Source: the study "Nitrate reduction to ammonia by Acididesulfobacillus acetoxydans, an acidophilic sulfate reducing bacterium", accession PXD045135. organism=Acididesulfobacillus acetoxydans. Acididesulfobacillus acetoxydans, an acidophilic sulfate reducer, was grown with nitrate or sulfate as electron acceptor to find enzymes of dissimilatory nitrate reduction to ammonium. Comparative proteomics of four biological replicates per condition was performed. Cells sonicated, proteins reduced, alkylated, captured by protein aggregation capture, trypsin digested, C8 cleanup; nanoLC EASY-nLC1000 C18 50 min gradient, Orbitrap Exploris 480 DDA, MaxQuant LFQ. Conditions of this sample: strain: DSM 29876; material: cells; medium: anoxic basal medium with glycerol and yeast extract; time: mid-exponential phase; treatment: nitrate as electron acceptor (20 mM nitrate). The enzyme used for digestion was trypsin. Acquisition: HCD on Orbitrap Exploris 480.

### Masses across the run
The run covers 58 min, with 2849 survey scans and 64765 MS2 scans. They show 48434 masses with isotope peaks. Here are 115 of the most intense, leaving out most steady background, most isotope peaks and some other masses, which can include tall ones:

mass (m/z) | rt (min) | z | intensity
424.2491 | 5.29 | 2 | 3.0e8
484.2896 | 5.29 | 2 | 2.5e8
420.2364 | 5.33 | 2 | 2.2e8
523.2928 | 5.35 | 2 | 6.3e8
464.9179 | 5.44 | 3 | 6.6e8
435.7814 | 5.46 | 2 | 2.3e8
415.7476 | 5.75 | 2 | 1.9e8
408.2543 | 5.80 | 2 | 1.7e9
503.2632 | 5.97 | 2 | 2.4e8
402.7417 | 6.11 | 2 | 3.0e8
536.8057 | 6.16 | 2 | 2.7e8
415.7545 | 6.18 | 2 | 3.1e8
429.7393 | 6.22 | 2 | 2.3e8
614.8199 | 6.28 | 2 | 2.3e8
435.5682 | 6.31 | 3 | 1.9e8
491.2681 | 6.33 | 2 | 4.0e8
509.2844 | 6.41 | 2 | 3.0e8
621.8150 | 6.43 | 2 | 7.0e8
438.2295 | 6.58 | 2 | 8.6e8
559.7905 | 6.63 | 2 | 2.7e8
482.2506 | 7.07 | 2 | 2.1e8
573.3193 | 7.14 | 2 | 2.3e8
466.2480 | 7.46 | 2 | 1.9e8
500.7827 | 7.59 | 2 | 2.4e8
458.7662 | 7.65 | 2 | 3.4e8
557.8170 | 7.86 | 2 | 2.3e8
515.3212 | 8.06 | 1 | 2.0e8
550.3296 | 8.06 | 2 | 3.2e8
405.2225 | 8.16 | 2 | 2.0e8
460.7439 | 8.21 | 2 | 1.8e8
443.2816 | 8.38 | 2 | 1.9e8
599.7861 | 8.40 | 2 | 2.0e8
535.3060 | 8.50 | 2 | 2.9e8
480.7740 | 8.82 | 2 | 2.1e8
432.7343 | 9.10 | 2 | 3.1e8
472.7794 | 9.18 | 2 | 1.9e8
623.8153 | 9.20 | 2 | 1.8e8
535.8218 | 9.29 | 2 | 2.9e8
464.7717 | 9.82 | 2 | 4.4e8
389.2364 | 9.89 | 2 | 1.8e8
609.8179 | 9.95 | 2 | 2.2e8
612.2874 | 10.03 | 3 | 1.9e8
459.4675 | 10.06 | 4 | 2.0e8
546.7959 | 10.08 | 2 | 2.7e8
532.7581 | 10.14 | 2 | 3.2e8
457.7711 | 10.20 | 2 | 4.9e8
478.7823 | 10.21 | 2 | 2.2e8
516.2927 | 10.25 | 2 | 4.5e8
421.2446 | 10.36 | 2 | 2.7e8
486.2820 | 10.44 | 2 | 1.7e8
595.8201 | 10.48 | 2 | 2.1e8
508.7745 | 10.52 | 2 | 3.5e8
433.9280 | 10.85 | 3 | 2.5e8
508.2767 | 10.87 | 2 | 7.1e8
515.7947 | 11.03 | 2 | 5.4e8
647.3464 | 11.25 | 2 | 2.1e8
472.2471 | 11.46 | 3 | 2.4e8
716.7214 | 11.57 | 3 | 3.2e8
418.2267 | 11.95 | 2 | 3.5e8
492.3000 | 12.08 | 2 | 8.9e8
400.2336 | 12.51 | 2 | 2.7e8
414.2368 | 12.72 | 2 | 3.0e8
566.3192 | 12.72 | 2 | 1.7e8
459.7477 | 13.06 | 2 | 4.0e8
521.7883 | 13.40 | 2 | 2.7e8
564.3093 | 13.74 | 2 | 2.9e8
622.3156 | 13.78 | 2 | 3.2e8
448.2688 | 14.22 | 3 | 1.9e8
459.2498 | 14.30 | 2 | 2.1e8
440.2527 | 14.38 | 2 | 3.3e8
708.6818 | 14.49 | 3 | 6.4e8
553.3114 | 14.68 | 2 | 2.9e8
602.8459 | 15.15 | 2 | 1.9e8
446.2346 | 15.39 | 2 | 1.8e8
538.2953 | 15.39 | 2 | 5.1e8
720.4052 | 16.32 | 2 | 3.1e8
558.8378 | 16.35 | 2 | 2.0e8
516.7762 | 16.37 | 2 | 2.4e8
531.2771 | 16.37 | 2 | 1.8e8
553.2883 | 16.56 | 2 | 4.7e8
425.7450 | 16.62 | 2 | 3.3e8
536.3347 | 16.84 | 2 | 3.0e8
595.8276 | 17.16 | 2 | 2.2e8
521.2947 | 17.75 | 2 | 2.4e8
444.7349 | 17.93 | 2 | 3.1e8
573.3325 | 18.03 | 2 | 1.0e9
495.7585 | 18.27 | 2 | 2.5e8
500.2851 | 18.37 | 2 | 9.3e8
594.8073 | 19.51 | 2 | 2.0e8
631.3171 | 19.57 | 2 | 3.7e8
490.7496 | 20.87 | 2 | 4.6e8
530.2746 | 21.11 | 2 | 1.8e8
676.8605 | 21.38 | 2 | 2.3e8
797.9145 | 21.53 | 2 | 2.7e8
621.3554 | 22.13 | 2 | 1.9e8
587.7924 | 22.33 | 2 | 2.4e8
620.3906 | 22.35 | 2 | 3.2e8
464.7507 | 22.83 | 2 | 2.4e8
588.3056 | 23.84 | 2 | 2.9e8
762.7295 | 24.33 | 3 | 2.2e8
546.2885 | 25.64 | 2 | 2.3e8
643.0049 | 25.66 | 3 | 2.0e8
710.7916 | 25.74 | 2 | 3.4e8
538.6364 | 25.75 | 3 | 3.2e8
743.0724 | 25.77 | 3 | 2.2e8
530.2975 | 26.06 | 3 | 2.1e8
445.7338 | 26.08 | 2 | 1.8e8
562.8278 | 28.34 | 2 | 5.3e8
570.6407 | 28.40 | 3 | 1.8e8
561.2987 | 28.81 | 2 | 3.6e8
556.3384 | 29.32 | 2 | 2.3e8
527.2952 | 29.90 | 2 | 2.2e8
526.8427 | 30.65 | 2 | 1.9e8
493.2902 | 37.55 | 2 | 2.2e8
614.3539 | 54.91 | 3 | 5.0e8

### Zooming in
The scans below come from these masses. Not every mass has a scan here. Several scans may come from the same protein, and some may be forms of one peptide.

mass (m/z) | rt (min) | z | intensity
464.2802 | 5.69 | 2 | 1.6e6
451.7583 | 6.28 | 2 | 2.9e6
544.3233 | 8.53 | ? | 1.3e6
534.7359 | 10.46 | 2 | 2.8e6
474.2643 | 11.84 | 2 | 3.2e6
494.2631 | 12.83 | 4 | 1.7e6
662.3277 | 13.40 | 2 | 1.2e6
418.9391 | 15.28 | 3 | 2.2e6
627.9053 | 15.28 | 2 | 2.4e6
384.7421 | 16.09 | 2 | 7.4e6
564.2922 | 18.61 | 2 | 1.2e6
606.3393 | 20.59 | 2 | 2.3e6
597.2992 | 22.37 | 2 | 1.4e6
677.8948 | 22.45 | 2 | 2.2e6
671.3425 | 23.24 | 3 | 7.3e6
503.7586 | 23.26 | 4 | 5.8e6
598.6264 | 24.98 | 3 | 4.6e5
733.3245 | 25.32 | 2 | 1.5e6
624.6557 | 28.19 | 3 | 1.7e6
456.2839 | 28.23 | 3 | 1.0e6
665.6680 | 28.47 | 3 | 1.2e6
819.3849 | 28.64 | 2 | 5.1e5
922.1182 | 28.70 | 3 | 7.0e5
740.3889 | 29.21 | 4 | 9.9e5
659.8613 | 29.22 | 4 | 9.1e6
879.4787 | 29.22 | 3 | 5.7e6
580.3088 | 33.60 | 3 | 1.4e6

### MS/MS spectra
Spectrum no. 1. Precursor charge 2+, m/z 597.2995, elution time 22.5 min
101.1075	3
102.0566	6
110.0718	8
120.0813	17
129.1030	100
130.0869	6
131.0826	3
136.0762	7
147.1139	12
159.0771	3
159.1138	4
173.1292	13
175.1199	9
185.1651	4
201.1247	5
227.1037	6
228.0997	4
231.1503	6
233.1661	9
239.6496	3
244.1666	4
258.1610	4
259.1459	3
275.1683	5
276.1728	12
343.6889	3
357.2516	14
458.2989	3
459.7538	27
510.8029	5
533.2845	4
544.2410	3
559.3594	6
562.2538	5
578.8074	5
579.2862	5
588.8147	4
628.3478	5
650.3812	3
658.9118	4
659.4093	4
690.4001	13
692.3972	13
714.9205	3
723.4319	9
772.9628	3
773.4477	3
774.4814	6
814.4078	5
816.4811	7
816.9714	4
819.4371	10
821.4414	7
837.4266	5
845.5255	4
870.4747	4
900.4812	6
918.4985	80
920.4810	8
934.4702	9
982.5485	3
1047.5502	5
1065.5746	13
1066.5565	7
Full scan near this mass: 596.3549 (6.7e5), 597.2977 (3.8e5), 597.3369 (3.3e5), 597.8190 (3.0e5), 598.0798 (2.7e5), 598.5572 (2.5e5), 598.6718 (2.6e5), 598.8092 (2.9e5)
Likeliest peptide: GSETEMSLLAR
Probability correct: 0.90
Competing matches: none close
From: FHA domain-containing protein (DEACI_0834, A0A8S0Y025)
Explained peaks:
- 690.4001: y6
- 819.4371: y7
- 175.1199: y1
- 102.0566: imm E
- 559.3594: y5

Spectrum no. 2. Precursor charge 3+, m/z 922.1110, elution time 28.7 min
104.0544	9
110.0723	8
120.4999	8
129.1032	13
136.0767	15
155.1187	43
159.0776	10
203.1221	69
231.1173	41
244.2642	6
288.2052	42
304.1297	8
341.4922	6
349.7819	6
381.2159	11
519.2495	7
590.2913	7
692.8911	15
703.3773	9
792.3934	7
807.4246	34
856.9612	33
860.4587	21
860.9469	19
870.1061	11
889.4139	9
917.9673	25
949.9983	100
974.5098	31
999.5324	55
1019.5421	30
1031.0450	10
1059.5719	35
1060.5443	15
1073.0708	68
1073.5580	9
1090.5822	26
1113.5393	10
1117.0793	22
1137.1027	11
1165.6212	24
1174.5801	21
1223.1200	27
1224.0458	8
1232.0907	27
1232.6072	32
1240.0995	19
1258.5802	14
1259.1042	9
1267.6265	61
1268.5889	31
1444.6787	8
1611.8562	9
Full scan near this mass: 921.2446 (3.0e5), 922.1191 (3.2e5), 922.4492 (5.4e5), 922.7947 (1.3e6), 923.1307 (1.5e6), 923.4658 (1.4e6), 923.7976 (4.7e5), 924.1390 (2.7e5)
Likeliest peptide: VMADDDGLIDANGHHIAPALELDAYK
Probability correct: 0.90
Competing matches: none close
From: Periplasmic binding protein domain (DEACI_2058, A0A8S0WFV9)
Explained peaks:
- 203.1221: a2
- 1267.6265: y24++
- 231.1173: b2
- 1059.5719: y20++
- 974.5098: y18++
- 1019.5421: y9
- 1232.0907: y23++
- 1223.1200: y23-H2O++
- 1090.5822: y10
- 917.9673: y17++
- 1117.0793: y21++
- 1174.5801: y22++
- 860.4587: y16++
- 136.0767: imm Y
- 129.1032: y1-H2O
- 381.2159: y3
- 1031.0450: y19++
- 1259.1042: y24-NH3++
- 1073.5580: y10-NH3
- 104.0544: imm M
- 110.0723: imm H

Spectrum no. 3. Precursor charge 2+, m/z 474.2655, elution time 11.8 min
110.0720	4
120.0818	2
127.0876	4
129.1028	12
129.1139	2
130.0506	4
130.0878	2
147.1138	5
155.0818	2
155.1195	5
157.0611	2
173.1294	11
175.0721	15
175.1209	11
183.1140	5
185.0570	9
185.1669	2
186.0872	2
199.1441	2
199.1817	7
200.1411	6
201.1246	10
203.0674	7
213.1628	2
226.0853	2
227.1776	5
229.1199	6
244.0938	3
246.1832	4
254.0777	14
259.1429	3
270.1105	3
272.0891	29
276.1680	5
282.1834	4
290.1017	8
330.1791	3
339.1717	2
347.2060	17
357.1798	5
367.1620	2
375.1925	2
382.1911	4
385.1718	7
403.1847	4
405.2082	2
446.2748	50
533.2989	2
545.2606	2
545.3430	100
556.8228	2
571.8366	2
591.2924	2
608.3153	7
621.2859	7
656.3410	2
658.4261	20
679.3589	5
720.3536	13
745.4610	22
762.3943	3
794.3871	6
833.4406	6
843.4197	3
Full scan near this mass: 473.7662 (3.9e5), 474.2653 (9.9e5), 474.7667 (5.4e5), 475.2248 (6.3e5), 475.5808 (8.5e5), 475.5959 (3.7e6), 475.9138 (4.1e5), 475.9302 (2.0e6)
Likeliest peptide: DSSIVVATR
Probability correct: 0.99
Competing matches: none close
From: Phosphate acyltransferase (plsX, A0A8S0X0R7)
Explained peaks:
- 545.3430: y5
- 446.2748: y4
- 272.0891: b3-H2O
- 745.4610: y7
- 658.4261: y6
- 347.2060: y3
- 175.0721: a2
- 175.1209: y1
- 173.1294: internal SI-CO
- 201.1246: internal SI
- 185.0570: b2-H2O
- 290.1017: b3
- 385.1718: b4-H2O
- 203.0674: b2
- 276.1680: y2
- 183.1140: internal SI-H2O
- 403.1847: b4
- 259.1429: y2-NH3
- 330.1791: y3-NH3
- 375.1925: a4
- 185.1669: internal IV-CO
- 129.1139: imm R
- 213.1628: internal IV
- 199.1441: internal VV

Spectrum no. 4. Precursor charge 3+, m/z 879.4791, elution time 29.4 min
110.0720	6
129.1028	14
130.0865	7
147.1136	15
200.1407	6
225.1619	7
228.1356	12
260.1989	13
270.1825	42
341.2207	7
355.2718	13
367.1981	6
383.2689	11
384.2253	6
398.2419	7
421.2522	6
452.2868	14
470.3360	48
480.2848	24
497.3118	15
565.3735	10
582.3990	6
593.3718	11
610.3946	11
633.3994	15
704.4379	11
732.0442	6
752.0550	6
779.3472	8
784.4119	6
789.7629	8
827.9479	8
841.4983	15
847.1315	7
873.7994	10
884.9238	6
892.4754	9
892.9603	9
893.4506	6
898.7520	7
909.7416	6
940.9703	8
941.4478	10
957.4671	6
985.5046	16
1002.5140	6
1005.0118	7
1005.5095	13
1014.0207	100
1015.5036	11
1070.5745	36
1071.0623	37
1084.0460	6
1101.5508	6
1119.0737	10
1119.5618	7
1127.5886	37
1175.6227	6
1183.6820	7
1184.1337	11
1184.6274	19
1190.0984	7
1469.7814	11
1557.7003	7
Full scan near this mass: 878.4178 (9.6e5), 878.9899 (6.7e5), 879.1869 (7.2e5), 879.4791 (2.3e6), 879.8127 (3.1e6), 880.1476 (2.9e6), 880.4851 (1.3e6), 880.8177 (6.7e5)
Likeliest peptide: VGLLNIGGEEGKGNDLTQHAYPLLK
Probability correct: 0.99
Competing matches: none close
From: Phosphate acyltransferase (plsX, A0A8S0X0R7)
Explained peaks:
- 1014.0207: y19++
- 470.3360: y4
- 270.1825: b3
- 1127.5886: y21++
- 480.2848: b5-NH3
- 1184.6274: y22++ isotope
- 985.5046: y18++
- 633.3994: y5
- 497.3118: b5
- 841.4983: y7
- 147.1136: y1
- 129.1028: a2
- 355.2718: y3-H2O
- 260.1989: y2
- 1005.5095: y19-NH3++
- 228.1356: internal LN
- 1184.1337: y22++
- 610.3946: b6
- 704.4379: y6
- 593.3718: b6-NH3
- 1469.7814: y13
- 383.2689: b4
- 1119.0737: y21-NH3++
- 873.7994: prec-NH3+++
- 892.4754: y16++
- 827.9479: y15++
- 130.0865: y1-NH3
- 398.2419: internal GLLN
- 341.2207: internal LLN
- 1183.6820: y10
- 1005.0118: y19-H2O++
- 1084.0460: b21++
- 110.0720: imm H
- 582.3990: a6
- 421.2522: y7++
- 200.1407: internal LN-CO
- 1175.6227: y22-NH3++
- 1002.5140: b20++

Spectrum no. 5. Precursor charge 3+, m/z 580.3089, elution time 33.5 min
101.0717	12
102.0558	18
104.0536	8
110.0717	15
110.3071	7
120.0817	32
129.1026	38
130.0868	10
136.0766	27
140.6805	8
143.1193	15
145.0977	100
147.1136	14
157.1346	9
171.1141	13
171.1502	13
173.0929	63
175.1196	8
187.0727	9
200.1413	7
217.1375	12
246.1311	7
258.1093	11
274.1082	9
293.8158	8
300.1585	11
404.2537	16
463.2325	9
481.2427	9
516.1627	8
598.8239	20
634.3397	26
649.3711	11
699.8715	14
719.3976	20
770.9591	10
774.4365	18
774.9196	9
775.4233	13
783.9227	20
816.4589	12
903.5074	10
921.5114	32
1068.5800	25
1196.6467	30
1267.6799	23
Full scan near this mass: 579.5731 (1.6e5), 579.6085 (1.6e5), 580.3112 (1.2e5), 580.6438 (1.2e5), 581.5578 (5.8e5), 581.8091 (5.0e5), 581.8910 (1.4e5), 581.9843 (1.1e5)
Likeliest peptide: TAEGLAGAFFEQIKEK
Probability correct: 0.99
Competing matches: none close
From: Phosphate acyltransferase (plsX, A0A8S0X0R7)
Explained peaks:
- 145.0977: a2
- 173.0929: b2
- 129.1026: y1-H2O
- 921.5114: y7
- 120.0817: imm F
- 1196.6467: y10
- 634.3397: y11++
- 1068.5800: y8
- 1267.6799: y11
- 598.8239: y10++
- 719.3976: y13++
- 783.9227: y14++
- 774.4365: y6
- 102.0558: imm E
- 404.2537: y3
- 143.1193: internal GL-CO
- 147.1136: y1
- 171.1141: internal GL
- 775.4233: y14-H2O++ isotope
- 101.0717: imm Q
- 258.1093: internal EQ
- 300.1585: internal EGL
- 130.0868: y1-NH3
- 903.5074: y7-H2O
- 187.0727: internal EG
- 774.9196: y14-H2O++

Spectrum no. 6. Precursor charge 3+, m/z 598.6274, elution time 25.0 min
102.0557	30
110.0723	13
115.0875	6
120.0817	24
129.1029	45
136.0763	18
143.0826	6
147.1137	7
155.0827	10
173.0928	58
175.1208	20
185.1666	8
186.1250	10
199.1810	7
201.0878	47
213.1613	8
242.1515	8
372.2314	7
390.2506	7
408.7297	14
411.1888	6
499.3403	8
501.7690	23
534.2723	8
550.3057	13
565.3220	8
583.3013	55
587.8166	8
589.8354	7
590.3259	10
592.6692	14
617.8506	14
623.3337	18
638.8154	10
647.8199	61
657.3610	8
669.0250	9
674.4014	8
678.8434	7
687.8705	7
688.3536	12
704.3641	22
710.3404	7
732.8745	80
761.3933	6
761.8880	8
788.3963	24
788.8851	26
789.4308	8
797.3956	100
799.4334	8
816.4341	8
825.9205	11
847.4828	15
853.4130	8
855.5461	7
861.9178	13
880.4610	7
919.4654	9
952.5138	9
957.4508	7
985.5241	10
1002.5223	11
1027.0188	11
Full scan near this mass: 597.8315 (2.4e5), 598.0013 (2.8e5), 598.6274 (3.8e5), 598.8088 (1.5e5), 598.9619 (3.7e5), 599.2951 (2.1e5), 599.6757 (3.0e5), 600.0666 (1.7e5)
Likeliest peptide: AEEGLEYWGGNLSGRR
Probability correct: 0.99
Competing matches: none close
From: Carbamoyl phosphate synthase small chain (carA, A0A8S0Y056)
Explained peaks:
- 797.3956: y14++
- 732.8745: y13++
- 647.8199: y11++
- 173.0928: a2
- 583.3013: y10++
- 201.0878: b2
- 102.0557: imm E
- 788.8851: y14-NH3++
- 788.3963: y14-H2O++
- 501.7690: y9++
- 704.3641: y12++
- 175.1208: y1
- 136.0763: imm Y
- 408.7297: y8++
- 861.9178: y15++
- 1002.5223: y9
- 638.8154: y11-H2O++
- 853.4130: y15-NH3++
- 816.4341: y8
- 799.4334: y8-NH3

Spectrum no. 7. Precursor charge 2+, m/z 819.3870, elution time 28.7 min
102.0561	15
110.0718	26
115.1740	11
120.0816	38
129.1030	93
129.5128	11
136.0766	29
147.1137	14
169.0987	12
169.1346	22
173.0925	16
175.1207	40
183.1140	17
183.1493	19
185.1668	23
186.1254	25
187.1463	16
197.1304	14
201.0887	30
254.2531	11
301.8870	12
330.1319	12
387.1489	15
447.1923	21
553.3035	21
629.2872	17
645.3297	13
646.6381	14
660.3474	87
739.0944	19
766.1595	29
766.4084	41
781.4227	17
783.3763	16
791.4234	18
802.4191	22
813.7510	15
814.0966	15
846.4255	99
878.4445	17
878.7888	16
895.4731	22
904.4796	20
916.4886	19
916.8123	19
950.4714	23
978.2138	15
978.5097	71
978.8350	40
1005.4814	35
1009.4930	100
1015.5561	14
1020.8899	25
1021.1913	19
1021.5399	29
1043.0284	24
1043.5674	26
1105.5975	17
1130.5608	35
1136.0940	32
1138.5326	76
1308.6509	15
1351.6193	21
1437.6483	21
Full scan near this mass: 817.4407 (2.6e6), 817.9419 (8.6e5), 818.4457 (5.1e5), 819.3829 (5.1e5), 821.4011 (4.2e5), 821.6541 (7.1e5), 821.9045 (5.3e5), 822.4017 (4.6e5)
Relative to scan 6, the neutral mass is about 156.10 Da lighter. Shared peaks include that scan's b2 and y1. Shifted by that mass: scan 6's y8 to 660.3474 (y7 here), y9 to 846.4255 (y8 here).
Likeliest peptide: AEEGLEYWGGNLSGR
Probability correct: 0.99
Competing matches: none close
From: Carbamoyl phosphate synthase small chain (carA, A0A8S0Y056)
Explained peaks:
- 1009.4930: y9
- 846.4255: y8
- 660.3474: y7
- 1138.5326: y10
- 175.1207: y1
- 201.0887: b2
- 136.0766: imm Y
- 629.2872: b6
- 173.0925: a2
- 387.1489: b4
- 1308.6509: y12
- 102.0561: imm E
- 330.1319: b3

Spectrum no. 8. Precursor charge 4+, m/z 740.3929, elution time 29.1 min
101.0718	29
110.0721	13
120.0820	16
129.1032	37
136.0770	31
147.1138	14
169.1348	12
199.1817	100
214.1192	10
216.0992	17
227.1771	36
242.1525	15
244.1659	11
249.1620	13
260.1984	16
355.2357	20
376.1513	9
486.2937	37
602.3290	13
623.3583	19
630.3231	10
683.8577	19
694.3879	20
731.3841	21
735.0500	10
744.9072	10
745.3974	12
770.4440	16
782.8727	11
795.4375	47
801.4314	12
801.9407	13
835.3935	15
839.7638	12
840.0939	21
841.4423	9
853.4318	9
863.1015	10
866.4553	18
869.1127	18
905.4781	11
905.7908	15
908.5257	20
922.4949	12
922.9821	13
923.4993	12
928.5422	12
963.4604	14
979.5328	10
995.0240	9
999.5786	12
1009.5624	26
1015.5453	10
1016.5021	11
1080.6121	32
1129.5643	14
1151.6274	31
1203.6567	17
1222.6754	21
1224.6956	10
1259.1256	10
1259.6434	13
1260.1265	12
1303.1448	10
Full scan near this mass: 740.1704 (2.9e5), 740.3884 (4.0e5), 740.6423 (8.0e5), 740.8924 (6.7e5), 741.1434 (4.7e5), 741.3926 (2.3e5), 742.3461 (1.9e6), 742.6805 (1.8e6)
Likeliest peptide: IIQSPYDGTSDKAFNVAAATITAHPEIK
Probability correct: 0.99
Competing matches: none close
From: Periplasmic binding protein domain (DEACI_2058, A0A8S0WFV9)
Explained peaks:
- 199.1817: a2
- 795.4375: y7
- 129.1032: y1-H2O
- 486.2937: y4
- 227.1771: b2
- 1080.6121: y10
- 136.0770: imm Y
- 101.0718: imm Q
- 1009.5624: y9
- 840.0939: y24+++ isotope
- 1222.6754: y12
- 355.2357: b3
- 694.3879: y6
- 908.5257: y8
- 623.3583: y5
- 216.0992: internal QS
- 260.1984: y2
- 120.0820: imm F
- 242.1525: internal IQ
- 147.1138: y1
- 110.0721: imm H
- 839.7638: y24+++
- 1259.1256: y24++
- 214.1192: internal NV
- 376.1513: internal PYD

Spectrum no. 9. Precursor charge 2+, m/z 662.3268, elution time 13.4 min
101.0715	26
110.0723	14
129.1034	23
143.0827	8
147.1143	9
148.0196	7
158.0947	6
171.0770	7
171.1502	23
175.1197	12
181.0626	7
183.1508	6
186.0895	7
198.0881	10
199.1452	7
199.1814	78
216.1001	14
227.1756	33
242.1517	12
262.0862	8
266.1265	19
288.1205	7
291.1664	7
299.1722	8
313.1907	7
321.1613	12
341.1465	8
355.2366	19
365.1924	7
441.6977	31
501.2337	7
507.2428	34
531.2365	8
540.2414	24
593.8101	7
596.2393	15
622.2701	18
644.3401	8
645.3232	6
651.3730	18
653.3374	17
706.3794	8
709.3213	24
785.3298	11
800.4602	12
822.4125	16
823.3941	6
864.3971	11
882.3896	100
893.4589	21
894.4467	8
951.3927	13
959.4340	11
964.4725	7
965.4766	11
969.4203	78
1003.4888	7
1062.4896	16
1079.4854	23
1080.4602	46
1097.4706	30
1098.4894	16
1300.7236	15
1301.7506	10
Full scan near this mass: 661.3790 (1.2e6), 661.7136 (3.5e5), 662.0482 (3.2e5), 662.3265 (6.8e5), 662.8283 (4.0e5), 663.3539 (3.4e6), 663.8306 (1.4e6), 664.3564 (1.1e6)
Relative to scan 8, the neutral mass is about 1634.90 Da lighter. The peaks in common include scan 8's b2, b3 and y1.
Likeliest peptide: IIQSPYDGTSDK
Probability correct: 0.99
Competing matches: none close
From: Periplasmic binding protein domain (DEACI_2058, A0A8S0WFV9)
Explained peaks:
- 882.3896: y8
- 969.4203: y9
- 199.1814: a2
- 1080.4602: y10-NH3
- 507.2428: y5
- 227.1756: b2
- 441.6977: y8++
- 1097.4706: y10
- 101.0715: imm Q
- 540.2414: y10-H2O++
- 1079.4854: y10-H2O
- 129.1034: y1-H2O
- 355.2366: b3
- 622.2701: y6
- 216.1001: internal QS
- 951.3927: y9-H2O
- 242.1517: internal IQ
- 785.3298: y7
- 198.0881: internal QS-H2O
- 147.1143: y1

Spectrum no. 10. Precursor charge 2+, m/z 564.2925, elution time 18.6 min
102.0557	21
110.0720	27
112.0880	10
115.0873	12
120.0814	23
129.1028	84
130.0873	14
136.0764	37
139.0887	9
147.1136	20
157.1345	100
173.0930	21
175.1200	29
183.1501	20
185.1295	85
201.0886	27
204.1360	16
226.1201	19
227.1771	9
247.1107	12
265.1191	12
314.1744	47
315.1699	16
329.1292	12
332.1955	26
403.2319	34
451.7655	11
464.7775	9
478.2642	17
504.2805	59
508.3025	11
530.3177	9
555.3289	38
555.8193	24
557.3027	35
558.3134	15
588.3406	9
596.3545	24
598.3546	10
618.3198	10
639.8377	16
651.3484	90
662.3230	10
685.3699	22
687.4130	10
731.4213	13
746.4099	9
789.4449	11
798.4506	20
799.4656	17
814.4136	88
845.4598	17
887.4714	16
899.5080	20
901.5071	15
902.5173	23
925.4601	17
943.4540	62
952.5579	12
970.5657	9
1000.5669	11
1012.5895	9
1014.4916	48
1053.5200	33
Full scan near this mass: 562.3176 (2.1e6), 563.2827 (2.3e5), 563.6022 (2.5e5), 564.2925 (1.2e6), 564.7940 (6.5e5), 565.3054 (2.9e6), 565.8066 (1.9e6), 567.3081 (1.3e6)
Likeliest peptide: LAEYFTAQGK
Probability correct: 0.99
Competing matches: none close
From: tRNA pseudouridine synthase B (truB, A0A8S0Y3X7)
Explained peaks:
- 157.1345: a2
- 651.3484: y6
- 814.4136: y7
- 185.1295: b2
- 129.1028: y1-H2O
- 943.4540: y8
- 504.2805: y5
- 1014.4916: y9
- 314.1744: b3
- 136.0764: imm Y
- 403.2319: y4
- 201.0886: internal AE
- 332.1955: y3
- 120.0814: imm F
- 173.0930: internal TA
- 102.0557: imm E
- 147.1136: y1
- 204.1360: y2
- 315.1699: y3-NH3
- 130.0873: y1-NH3

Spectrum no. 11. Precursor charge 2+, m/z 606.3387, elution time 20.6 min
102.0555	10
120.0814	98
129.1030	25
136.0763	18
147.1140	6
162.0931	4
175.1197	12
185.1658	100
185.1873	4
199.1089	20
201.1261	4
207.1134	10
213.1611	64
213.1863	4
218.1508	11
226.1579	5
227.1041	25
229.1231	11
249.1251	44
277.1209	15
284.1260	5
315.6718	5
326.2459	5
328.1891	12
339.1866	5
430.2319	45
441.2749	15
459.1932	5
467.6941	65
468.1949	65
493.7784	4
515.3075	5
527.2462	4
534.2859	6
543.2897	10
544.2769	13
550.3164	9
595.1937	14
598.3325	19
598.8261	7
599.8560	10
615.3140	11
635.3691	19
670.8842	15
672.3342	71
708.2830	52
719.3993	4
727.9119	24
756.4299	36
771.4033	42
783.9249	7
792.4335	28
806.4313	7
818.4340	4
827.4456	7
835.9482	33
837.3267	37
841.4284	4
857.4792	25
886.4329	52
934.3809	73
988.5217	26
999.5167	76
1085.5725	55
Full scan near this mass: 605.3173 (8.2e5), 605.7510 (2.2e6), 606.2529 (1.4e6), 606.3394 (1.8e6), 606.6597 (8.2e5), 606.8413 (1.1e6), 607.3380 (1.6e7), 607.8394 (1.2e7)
Likeliest peptide: LVLDVGANPDAK
Probability correct: 0.99
Competing matches: none close
From: Phosphate acyltransferase (plsX, A0A8S0X0R7)
Explained peaks:
- 185.1658: a2
- 999.5167: y10
- 672.3342: y7
- 213.1611: b2
- 886.4329: y9
- 430.2319: y4
- 771.4033: y8
- 129.1030: y1-H2O
- 441.2749: b4
- 544.2769: y5
- 328.1891: internal VLD
- 218.1508: y2
- 615.3140: y6
- 147.1140: y1
- 284.1260: internal PDA
- 326.2459: b3
- 201.1261: y2-NH3
- 527.2462: y5-NH3
Likely interfering peptide: KPMTPEELLR, charge 2, m/z 607.34; its peaks: y1 175.1197, b2 226.1579, y6 756.4299, y7 857.4792, y8 988.5217, y9 1085.5725

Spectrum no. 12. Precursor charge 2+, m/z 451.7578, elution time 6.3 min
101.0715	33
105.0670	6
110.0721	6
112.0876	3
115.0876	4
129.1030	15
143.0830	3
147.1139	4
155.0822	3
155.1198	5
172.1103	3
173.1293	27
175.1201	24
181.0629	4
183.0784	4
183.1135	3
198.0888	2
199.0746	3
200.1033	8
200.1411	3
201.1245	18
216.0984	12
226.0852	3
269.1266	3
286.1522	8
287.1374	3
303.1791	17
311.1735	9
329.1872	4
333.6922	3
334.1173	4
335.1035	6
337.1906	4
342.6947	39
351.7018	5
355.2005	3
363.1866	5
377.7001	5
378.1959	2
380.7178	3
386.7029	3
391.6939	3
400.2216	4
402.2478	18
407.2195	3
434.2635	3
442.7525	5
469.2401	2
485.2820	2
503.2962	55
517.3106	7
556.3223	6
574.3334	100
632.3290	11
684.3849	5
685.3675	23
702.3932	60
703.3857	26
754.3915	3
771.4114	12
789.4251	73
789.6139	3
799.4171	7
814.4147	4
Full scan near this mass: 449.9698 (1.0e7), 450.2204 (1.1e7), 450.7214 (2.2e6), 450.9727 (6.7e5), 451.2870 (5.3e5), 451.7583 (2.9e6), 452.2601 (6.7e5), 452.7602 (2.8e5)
Likeliest peptide: LSQATVQR
Probability correct: 0.99
Competing matches: none close
From: Periplasmic binding protein domain (DEACI_2058, A0A8S0WFV9)
Explained peaks:
- 574.3334: y5
- 789.4251: y7
- 702.3932: y6
- 503.2962: y4
- 342.6947: y6-H2O++
- 101.0715: imm Q
- 173.1293: a2
- 175.1201: y1
- 685.3675: y6-NH3
- 402.2478: y3
- 201.1245: b2
- 303.1791: y2
- 771.4114: y7-H2O
- 216.0984: internal SQ
- 311.1735: b3-H2O
- 200.1033: internal QA
- 286.1522: y2-NH3
- 556.3223: y5-H2O
- 684.3849: y6-H2O
- 351.7018: y6++
- 442.7525: prec-H2O++
- 329.1872: b3
- 400.2216: b4
- 386.7029: y7-NH3++
- 287.1374: internal SQA
- 183.1135: b2-H2O
- 269.1266: internal SQA-H2O
- 172.1103: internal QA-CO
- 112.0876: imm R-NH3
- 198.0888: internal SQ-H2O
- 485.2820: y4-H2O

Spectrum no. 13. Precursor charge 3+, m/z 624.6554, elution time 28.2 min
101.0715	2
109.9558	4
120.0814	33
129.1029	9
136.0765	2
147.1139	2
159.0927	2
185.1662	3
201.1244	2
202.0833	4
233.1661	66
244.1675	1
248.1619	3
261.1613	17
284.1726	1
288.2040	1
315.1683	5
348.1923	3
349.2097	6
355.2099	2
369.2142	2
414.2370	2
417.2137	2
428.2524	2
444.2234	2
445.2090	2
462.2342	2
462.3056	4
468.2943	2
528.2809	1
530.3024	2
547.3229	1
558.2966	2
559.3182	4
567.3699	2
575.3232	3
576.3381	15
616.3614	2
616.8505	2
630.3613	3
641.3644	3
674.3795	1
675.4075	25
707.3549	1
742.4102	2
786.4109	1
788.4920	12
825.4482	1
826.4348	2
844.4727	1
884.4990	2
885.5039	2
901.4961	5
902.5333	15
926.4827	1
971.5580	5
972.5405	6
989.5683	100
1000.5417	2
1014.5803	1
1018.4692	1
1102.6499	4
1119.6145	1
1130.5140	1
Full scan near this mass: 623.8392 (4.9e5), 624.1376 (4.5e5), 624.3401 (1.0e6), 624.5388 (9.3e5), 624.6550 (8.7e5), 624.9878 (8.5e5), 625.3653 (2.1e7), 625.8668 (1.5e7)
Likeliest peptide: VGQSQGDWLGNYVIAHK
Probability correct: 0.90
Competing matches: none close
From: Periplasmic binding protein domain (DEACI_2058, A0A8S0WFV9)
Explained peaks:
- 129.1029: a2
- 901.4961: y8
- 147.1139: y1
- 136.0765: imm Y
- 101.0715: imm Q
- 468.2943: y4
- 567.3699: y5
- 159.0927: imm W
- 355.2099: y3
- 284.1726: y2
- 1014.5803: y9
- 844.4727: y7
Likely interfering peptide: FISNLVNLTTK, charge 2, m/z 625.37; its peaks: y2 248.1619, b2 261.1613, b3 348.1923, y3 349.2097, b4 462.2342, b5 575.3232, y5 576.3381, y6 675.4075, y7 788.4920, y8 902.5333, y9 989.5683, y10 1102.6499

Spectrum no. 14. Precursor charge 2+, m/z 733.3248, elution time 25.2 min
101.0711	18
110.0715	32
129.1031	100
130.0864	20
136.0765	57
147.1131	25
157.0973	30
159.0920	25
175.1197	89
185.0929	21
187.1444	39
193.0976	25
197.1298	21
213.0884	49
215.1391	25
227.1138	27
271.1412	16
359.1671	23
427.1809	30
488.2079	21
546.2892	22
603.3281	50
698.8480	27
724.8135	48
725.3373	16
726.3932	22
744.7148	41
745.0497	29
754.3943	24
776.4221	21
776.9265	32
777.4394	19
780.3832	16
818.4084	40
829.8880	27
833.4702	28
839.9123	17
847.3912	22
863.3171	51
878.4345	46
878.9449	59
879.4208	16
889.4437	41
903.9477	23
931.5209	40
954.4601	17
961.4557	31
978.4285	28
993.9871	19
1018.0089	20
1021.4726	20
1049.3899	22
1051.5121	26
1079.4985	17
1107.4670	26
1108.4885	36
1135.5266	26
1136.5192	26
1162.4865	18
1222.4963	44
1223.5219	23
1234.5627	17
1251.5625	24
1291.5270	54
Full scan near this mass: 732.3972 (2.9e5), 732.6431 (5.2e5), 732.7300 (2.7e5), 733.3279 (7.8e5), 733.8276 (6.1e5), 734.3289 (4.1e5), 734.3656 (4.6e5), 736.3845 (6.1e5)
Likeliest peptide: SRDEMDEWLER
Probability correct: 0.99
Competing matches: none close
From: ArgK protein (DEACI_1921, A0A8S0XWU0)
Explained peaks:
- 175.1197: y1
- 1291.5270: b10
- 863.3171: b7
- 603.3281: y4
- 724.8135: prec-NH3++
- 1222.4963: y9
- 978.4285: y7
- 227.1138: b2-NH3
- 1107.4670: y8
- 159.0920: imm W
- 359.1671: b3
- 1049.3899: b8
- 847.3912: y6
- 488.2079: b4
- 1162.4865: b9

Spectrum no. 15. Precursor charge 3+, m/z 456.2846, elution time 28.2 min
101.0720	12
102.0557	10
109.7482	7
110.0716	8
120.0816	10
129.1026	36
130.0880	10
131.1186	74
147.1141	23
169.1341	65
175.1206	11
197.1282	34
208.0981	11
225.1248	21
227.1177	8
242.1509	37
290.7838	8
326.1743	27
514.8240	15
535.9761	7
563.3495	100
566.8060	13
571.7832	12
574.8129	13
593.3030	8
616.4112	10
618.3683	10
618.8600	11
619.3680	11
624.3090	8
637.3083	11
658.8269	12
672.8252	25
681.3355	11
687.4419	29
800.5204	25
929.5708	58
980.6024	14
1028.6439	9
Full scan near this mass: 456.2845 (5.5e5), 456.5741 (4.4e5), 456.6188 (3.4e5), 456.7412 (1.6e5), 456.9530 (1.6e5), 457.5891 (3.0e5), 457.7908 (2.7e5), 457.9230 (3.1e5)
Likeliest peptide: LQPVEIAKELVK
Probability correct: 0.99
Competing matches: none close
From: FHA domain-containing protein (DEACI_0834, A0A8S0Y025)
Explained peaks:
- 563.3495: y10++
- 169.1341: internal PV-CO
- 929.5708: y8
- 242.1509: b2
- 129.1026: y1-H2O
- 197.1282: internal PV
- 687.4419: y6
- 326.1743: internal PVE
- 800.5204: y7
- 147.1141: y1
- 225.1248: b2-NH3
- 514.8240: y9++
- 101.0720: imm Q
- 618.8600: y11-NH3++
- 130.0880: y1-NH3
- 618.3683: y11-H2O++
- 616.4112: y5
- 102.0557: imm E
- 1028.6439: y9

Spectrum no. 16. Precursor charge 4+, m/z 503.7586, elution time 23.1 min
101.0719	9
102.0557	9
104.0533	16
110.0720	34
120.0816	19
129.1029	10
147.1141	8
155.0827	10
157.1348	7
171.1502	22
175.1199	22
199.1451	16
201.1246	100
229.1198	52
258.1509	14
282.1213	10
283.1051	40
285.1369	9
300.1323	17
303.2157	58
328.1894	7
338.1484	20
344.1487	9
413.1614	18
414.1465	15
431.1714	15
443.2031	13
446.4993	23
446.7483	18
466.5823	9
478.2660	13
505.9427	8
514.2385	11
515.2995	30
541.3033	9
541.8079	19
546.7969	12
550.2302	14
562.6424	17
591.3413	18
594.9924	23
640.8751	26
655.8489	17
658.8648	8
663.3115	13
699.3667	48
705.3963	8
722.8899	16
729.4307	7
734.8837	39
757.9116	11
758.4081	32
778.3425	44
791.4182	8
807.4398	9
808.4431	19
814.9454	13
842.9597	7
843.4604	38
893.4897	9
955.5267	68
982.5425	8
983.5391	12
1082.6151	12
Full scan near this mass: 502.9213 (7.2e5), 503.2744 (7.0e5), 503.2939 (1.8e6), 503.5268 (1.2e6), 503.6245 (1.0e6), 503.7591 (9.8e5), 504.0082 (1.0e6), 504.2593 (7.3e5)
Likeliest peptide: QGNMLASAFHPELTPDKR
Probability correct: 0.99
Competing matches: none close
From: Pyridoxal 5'-phosphate synthase subunit PdxT (pdxT, A0A8S0XUY0)
Explained peaks:
- 955.5267: y8
- 303.2157: y2
- 699.3667: y12++
- 283.1051: b3-NH3
- 734.8837: y13++
- 110.0720: imm H
- 515.2995: y4
- 175.1199: y1
- 120.0816: imm F
- 413.1614: b4-H2O
- 300.1323: b3
- 655.8489: y11++
- 104.0533: imm M
- 414.1465: b4-NH3
- 431.1714: b4
- 258.1509: y4++
- 443.2031: internal SAFH
- 478.2660: y8++
- 546.7969: y9++
- 282.1213: b3-H2O
- 102.0557: imm E
- 101.0719: a1
- 285.1369: internal FH
- 466.5823: y12+++
- 791.4182: y14++
- 729.4307: y6

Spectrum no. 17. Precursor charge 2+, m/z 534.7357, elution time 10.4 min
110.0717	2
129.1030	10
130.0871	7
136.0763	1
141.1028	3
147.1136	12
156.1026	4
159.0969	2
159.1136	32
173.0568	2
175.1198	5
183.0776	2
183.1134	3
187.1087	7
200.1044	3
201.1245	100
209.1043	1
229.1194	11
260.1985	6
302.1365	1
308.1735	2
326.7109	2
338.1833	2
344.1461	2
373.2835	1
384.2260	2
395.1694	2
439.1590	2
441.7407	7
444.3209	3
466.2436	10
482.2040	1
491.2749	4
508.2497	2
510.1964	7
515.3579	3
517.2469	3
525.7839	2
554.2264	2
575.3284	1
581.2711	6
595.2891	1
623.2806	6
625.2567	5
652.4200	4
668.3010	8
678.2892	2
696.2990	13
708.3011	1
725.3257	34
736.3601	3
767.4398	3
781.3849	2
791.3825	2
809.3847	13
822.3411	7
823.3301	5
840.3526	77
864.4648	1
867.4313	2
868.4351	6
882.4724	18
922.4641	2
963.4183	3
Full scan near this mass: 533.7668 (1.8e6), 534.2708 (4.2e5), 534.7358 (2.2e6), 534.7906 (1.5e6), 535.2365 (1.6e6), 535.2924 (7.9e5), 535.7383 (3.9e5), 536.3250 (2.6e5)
Likeliest peptide: DIDGSDQYR
Probability correct: 0.99
Competing matches: none close
From: Pyridoxal 5'-phosphate synthase subunit PdxT (pdxT, A0A8S0XUY0)
Explained peaks:
- 201.1245: a2
- 840.3526: y7
- 725.3257: y6
- 229.1194: b2
- 466.2436: y3
- 668.3010: y5
- 822.3411: y7-H2O
- 581.2711: y4
- 175.1198: y1
- 823.3301: y7-NH3
- 338.1833: y2
- 344.1461: b3
- 173.0568: internal DG
- 708.3011: y6-NH3
- 136.0763: imm Y
Likely interfering peptide: SVDDHAAILK, charge 2, m/z 534.79; its peaks: y1 147.1136, b2 187.1087, y2 260.1985, b3 302.1365, y3 373.2835, y4 444.3209, y5 515.3579, b5 554.2264, b6 625.2567, y6 652.4200, b7 696.2990, y7 767.4398, b8 809.3847, y8 882.4724, b9 922.4641

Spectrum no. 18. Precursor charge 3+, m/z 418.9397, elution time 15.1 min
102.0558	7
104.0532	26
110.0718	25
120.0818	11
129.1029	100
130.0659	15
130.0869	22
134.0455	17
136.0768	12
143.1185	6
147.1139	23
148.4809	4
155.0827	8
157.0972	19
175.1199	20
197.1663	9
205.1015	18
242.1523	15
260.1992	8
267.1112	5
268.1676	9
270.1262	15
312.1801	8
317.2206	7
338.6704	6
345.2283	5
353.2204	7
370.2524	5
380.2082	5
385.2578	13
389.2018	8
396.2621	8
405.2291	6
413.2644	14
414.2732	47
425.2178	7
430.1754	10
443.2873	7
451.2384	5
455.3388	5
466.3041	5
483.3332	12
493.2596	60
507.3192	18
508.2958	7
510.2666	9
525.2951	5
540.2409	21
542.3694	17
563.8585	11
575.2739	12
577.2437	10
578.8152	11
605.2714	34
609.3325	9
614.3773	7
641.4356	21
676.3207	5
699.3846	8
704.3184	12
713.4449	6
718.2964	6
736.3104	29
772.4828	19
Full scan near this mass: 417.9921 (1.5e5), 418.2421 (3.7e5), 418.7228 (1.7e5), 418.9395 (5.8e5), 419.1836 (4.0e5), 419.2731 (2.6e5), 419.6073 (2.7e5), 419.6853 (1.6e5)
Likeliest peptide: KLGALMVKPGLK
Probability correct: 0.99
Competing matches: none close
From: Phosphate acyltransferase (plsX, A0A8S0X0R7)
Explained peaks:
- 129.1029: y1-H2O
- 414.2732: y4
- 104.0532: imm M
- 147.1139: y1
- 130.0869: y1-NH3
- 641.4356: y6
- 772.4828: y7
- 507.3192: y10++
- 542.3694: y5
- 242.1523: internal LGA
- 413.2644: prec-NH3+++
- 483.3332: b5
- 563.8585: y11++
- 268.1676: internal PGL
- 396.2621: y4-H2O
- 260.1992: y2
- 353.2204: b4-NH3
- 614.3773: b6
- 443.2873: y8++
- 317.2206: y3
- 713.4449: b7
- 370.2524: b4
- 466.3041: b5-NH3
- 455.3388: a5

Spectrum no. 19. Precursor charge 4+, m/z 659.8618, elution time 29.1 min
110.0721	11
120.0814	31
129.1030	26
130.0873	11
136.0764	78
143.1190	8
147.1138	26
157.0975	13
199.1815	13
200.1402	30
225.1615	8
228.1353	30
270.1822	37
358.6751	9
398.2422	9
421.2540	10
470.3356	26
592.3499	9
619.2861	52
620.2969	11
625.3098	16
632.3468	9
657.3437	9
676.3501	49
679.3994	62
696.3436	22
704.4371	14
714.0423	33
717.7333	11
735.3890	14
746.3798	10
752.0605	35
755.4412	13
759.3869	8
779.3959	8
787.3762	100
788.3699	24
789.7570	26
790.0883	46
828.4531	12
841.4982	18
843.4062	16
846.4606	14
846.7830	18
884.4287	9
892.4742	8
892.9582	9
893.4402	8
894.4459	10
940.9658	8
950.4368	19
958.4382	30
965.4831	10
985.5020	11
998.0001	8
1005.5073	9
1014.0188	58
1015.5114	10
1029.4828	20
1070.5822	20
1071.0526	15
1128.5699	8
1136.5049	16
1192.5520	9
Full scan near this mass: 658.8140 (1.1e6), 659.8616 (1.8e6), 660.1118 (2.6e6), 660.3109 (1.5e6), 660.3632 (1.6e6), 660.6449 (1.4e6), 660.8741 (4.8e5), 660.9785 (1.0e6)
The same neutral mass as scan 4, in a different charge state and at about the same time. Shared peaks include scan 4's y1, y4, y6, y7, y7++, y16++, y18++ and y19++.
Likeliest peptide: VGLLNIGGEEGKGNDLTQHAYPLLK
Probability correct: 0.99
Competing matches: none close
From: Phosphate acyltransferase (plsX, A0A8S0X0R7)
Explained peaks:
- 136.0764: imm Y
- 1014.0188: y19++
- 676.3501: y19+++
- 790.0883: y22+++ isotope
- 270.1822: b3
- 752.0605: y21+++
- 714.0423: y20+++
- 200.1402: internal LN-CO
- 228.1353: internal LN
- 147.1138: y1
- 470.3356: y4
- 789.7570: y22+++
- 129.1030: a2
- 841.4982: y7
- 704.4371: y6
- 846.4606: y24+++
- 735.3890: y13++
- 157.0975: b2
- 130.0873: y1-NH3
- 985.5020: y18++
- 110.0721: imm H
- 965.4831: b10-NH3
- 421.2540: y7++
- 592.3499: y10++
- 657.3437: y18+++
- 398.2422: internal GLLN
- 1005.5073: y19-NH3++
- 892.4742: y16++
Likely interfering peptide: RFEADPAYADFATM[Oxidation]MVK, charge 3, m/z 660.31; its peaks: b5 619.2861, y5 625.3098, y6 696.3436, b7 787.3762, b8 950.4368, y8 958.4382, y9 1029.4828, b10 1136.5049, y10 1192.5520

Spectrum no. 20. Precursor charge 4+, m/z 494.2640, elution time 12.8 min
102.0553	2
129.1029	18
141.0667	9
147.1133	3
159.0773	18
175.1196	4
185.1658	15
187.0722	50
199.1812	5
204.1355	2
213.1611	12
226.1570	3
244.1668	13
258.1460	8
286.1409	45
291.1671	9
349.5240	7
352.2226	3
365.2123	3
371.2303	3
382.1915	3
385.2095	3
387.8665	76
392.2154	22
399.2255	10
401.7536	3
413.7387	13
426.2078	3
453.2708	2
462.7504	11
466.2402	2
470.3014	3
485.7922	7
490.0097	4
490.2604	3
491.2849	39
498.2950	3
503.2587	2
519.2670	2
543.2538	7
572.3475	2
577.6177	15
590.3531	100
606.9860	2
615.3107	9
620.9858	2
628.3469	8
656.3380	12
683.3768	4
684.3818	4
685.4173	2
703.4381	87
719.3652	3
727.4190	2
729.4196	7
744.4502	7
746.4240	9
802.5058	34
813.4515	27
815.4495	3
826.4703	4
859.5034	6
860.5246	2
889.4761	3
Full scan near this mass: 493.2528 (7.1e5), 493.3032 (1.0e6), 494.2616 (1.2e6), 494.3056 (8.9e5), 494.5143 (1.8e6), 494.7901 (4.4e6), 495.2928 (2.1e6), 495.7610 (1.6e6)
Likeliest peptide: LISRVEDDRGREEIMR
Probability correct: 0.90
Competing matches: none close
From: ArgK protein (DEACI_1921, A0A8S0XWU0)
Explained peaks:
- 387.8665: y9+++
- 813.4515: b7
- 349.5240: y8+++
- 199.1812: a2
- 175.1196: y1
- 490.0097: prec-NH3++++
- 490.2604: prec-NH3++++ isotope
- 426.2078: y10+++
- 102.0553: imm E
- 519.2670: b13+++
- 620.9858: y15+++
Likely interfering peptide: GEVIVVTSGK, charge 2, m/z 494.79; its peaks: y1 147.1133, b2 187.0722, y2 204.1355, b3 286.1409, y3 291.1671, y4 392.2154, b4 399.2255, y5 491.2849, b5 498.2950, y6 590.3531, y7 703.4381, y8 802.5058

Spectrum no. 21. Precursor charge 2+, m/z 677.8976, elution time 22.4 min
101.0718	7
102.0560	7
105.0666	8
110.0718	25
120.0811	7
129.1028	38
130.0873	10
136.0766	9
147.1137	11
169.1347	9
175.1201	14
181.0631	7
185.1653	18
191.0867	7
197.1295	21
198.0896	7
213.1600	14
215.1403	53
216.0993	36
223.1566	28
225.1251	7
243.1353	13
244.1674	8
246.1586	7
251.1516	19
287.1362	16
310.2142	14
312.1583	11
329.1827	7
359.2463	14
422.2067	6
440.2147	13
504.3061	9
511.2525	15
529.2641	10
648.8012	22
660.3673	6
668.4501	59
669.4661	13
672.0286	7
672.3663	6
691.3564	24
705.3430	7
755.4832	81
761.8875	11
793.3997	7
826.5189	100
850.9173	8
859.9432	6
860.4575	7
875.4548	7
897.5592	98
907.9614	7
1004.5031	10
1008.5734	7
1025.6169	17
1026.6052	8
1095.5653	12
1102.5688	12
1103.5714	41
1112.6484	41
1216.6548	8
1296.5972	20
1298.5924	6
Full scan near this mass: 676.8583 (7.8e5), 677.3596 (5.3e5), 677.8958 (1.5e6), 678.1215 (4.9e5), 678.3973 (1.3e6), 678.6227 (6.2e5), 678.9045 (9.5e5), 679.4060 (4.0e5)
Likeliest peptide: EISQAASPLVIAR
Probability correct: 0.90
Competing matches: none close
From: Tetratricopeptide repeat (DEACI_0340, A0A8S0Y3V8)
Explained peaks:
- 826.5189: y8
- 897.5592: y9
- 755.4832: y7
- 668.4501: y6
- 215.1403: a2
- 1112.6484: y11
- 216.0993: internal SQ
- 185.1653: internal LV-CO
- 1025.6169: y10
- 287.1362: internal SQA
- 511.2525: b5-H2O
- 310.2142: internal PLV
- 175.1201: y1
- 359.2463: y3
- 213.1600: internal LV
- 243.1353: b2
- 440.2147: b4-H2O
- 312.1583: b3-H2O
- 529.2641: b5
- 504.3061: y10-H2O++
- 101.0718: imm Q
- 102.0560: a1
- 198.0896: internal SQ-H2O
- 246.1586: y2
- 329.1827: internal ISQ
- 225.1251: b2-H2O

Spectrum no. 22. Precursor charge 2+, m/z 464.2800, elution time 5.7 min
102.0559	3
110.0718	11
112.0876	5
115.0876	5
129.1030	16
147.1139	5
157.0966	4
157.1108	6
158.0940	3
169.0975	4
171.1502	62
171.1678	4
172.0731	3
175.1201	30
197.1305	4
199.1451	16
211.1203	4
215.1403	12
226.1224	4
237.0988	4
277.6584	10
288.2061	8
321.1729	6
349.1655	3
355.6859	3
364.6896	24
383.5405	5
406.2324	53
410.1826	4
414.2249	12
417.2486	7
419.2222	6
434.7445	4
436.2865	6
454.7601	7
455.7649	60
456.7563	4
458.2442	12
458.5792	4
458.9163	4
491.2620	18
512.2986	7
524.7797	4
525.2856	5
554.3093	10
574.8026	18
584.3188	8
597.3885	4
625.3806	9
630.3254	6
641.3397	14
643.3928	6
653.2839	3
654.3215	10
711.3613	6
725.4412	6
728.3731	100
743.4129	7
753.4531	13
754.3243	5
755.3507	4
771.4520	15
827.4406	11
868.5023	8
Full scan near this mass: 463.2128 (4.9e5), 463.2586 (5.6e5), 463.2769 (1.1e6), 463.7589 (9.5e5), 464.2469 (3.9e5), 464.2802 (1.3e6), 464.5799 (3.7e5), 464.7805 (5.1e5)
Likeliest peptide: RQVQLQR
Probability correct: 0.98
Competing matches: none close
From: ArgK protein (DEACI_1921, A0A8S0XWU0)
Explained peaks:
- 455.7649: prec-NH3++
- 175.1201: y1
- 771.4520: y6
- 625.3806: b5
- 512.2986: b4
- 643.3928: y5
- 157.1108: y1-H2O
- 112.0876: imm R-NH3
- 597.3885: a5
- 158.0940: y1-NH3

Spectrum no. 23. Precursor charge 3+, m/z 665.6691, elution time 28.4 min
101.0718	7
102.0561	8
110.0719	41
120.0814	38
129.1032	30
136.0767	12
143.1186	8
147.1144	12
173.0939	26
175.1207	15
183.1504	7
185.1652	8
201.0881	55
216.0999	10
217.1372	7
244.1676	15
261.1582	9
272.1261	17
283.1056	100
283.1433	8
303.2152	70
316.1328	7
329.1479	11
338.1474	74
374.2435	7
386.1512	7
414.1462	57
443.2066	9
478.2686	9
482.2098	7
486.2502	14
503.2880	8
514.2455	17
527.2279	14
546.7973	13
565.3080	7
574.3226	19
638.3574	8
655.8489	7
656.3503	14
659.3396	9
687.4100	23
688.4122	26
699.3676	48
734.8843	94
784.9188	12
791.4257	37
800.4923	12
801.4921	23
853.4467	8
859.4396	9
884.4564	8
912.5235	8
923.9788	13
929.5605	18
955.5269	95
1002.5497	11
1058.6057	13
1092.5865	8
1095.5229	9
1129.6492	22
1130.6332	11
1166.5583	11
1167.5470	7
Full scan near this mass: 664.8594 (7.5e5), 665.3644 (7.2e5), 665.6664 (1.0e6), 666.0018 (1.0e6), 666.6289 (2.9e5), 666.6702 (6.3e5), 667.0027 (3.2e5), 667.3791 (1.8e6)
Compared with scan 16, this peptide measures about 17.02 Da lighter. Recurring here: that scan's y2, y8, y8++, y9++, y11++, y12++, y13++ and y14++. Moved by the same mass: that scan's b3 to 283.1056, b4 to 414.1462.
Likeliest peptide: [Gln->pyro-Glu]-QGNMLASAFHPELTPDKR
Probability correct: 0.99
Competing matches: none close
From: Pyridoxal 5'-phosphate synthase subunit PdxT (pdxT, A0A8S0XUY0)
Explained peaks:
- 283.1056: b3
- 955.5269: y8
- 734.8843: y13++
- 303.2152: y2
- 414.1462: b4
- 699.3676: y12++
- 110.0719: imm H
- 120.0814: imm F
- 791.4257: y14++
- 175.1207: y1
- 527.2279: b5
- 546.7973: y9++
- 443.2066: internal SAFH
- 478.2686: y8++
- 102.0561: imm E
- 1092.5865: y9
- 101.0718: imm Q
- 386.1512: a4
- 655.8489: y11++
Likely interfering peptide: AEAEQIIAELNK, charge 2, m/z 664.86; its peaks: y1 147.1144, b2 201.0881, y2 261.1582, b3 272.1261, y3 374.2435, y4 503.2880, y5 574.3226, y6 687.4100, y7 800.4923

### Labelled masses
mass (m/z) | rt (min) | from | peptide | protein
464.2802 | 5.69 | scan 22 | RQVQLQR | ArgK protein (A0A8S0XWU0)
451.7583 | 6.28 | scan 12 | LSQATVQR | Periplasmic binding protein domain (A0A8S0WFV9)
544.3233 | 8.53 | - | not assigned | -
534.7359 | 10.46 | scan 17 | DIDGSDQYR | pdxT
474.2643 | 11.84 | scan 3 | DSSIVVATR | plsX
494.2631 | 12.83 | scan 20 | LISRVEDDRGREEIMR | ArgK protein (A0A8S0XWU0)
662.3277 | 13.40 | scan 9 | IIQSPYDGTSDK | Periplasmic binding protein domain (A0A8S0WFV9)
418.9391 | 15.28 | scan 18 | KLGALMVKPGLK | plsX
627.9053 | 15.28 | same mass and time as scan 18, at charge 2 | KLGALMVKPGLK | plsX
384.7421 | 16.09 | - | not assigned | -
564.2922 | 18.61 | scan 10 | LAEYFTAQGK | truB
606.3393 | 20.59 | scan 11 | LVLDVGANPDAK | plsX
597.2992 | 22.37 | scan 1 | GSETEMSLLAR | FHA domain-containing protein (A0A8S0Y025)
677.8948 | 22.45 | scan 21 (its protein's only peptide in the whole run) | EISQAASPLVIAR | Tetratricopeptide repeat (A0A8S0Y3V8) (rests on one peptide)
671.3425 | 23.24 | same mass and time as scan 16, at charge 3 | QGNMLASAFHPELTPDKR | pdxT
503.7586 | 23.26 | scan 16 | QGNMLASAFHPELTPDKR | pdxT
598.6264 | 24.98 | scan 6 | AEEGLEYWGGNLSGRR | carA
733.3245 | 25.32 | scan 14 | SRDEMDEWLER | ArgK protein (A0A8S0XWU0)
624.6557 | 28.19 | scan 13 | VGQSQGDWLGNYVIAHK | Periplasmic binding protein domain (A0A8S0WFV9)
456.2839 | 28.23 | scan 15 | LQPVEIAKELVK | FHA domain-containing protein (A0A8S0Y025)
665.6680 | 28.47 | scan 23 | [Gln->pyro-Glu]-QGNMLASAFHPELTPDKR | pdxT
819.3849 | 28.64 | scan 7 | AEEGLEYWGGNLSGR | carA
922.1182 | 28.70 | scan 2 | VMADDDGLIDANGHHIAPALELDAYK | Periplasmic binding protein domain (A0A8S0WFV9)
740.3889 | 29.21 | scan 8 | IIQSPYDGTSDKAFNVAAATITAHPEIK | Periplasmic binding protein domain (A0A8S0WFV9)
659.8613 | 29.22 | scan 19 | VGLLNIGGEEGKGNDLTQHAYPLLK | plsX
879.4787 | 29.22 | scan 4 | VGLLNIGGEEGKGNDLTQHAYPLLK | plsX
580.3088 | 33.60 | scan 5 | TAEGLAGAFFEQIKEK | plsX

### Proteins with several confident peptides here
- Scans 1 and 15: 2 peptides of FHA domain-containing protein (DEACI_0834, A0A8S0Y025). These scans cover residues 2-12 and 32-43 of its 265 residues.
- Scans 2, 8, 9, 12 and 13: 5 peptides of Periplasmic binding protein domain (DEACI_2058, A0A8S0WFV9). These scans cover residues 109-116, 124-166 and 210-237 of its 350 residues.
- Scans 3, 4, 5, 11, 18 and 19: 5 peptides of Phosphate acyltransferase (plsX, A0A8S0X0R7). These scans cover residues 79-87, 137-148, 174-198, 234-249 and 257-268 of its 331 residues.
- Scans 6 and 7: 2 peptides of Carbamoyl phosphate synthase small chain (carA, A0A8S0Y056). These scans cover residues 136-151 of its 392 residues.
- Scans 14, 20 and 22: 3 peptides of ArgK protein (DEACI_1921, A0A8S0XWU0). These scans cover residues 2-12, 24-39 and 261-267 of its 320 residues.
- Scans 16, 17 and 23: 2 peptides of Pyridoxal 5'-phosphate synthase subunit PdxT (pdxT, A0A8S0XUY0). These scans cover residues 80-88 and 154-171 of its 184 residues.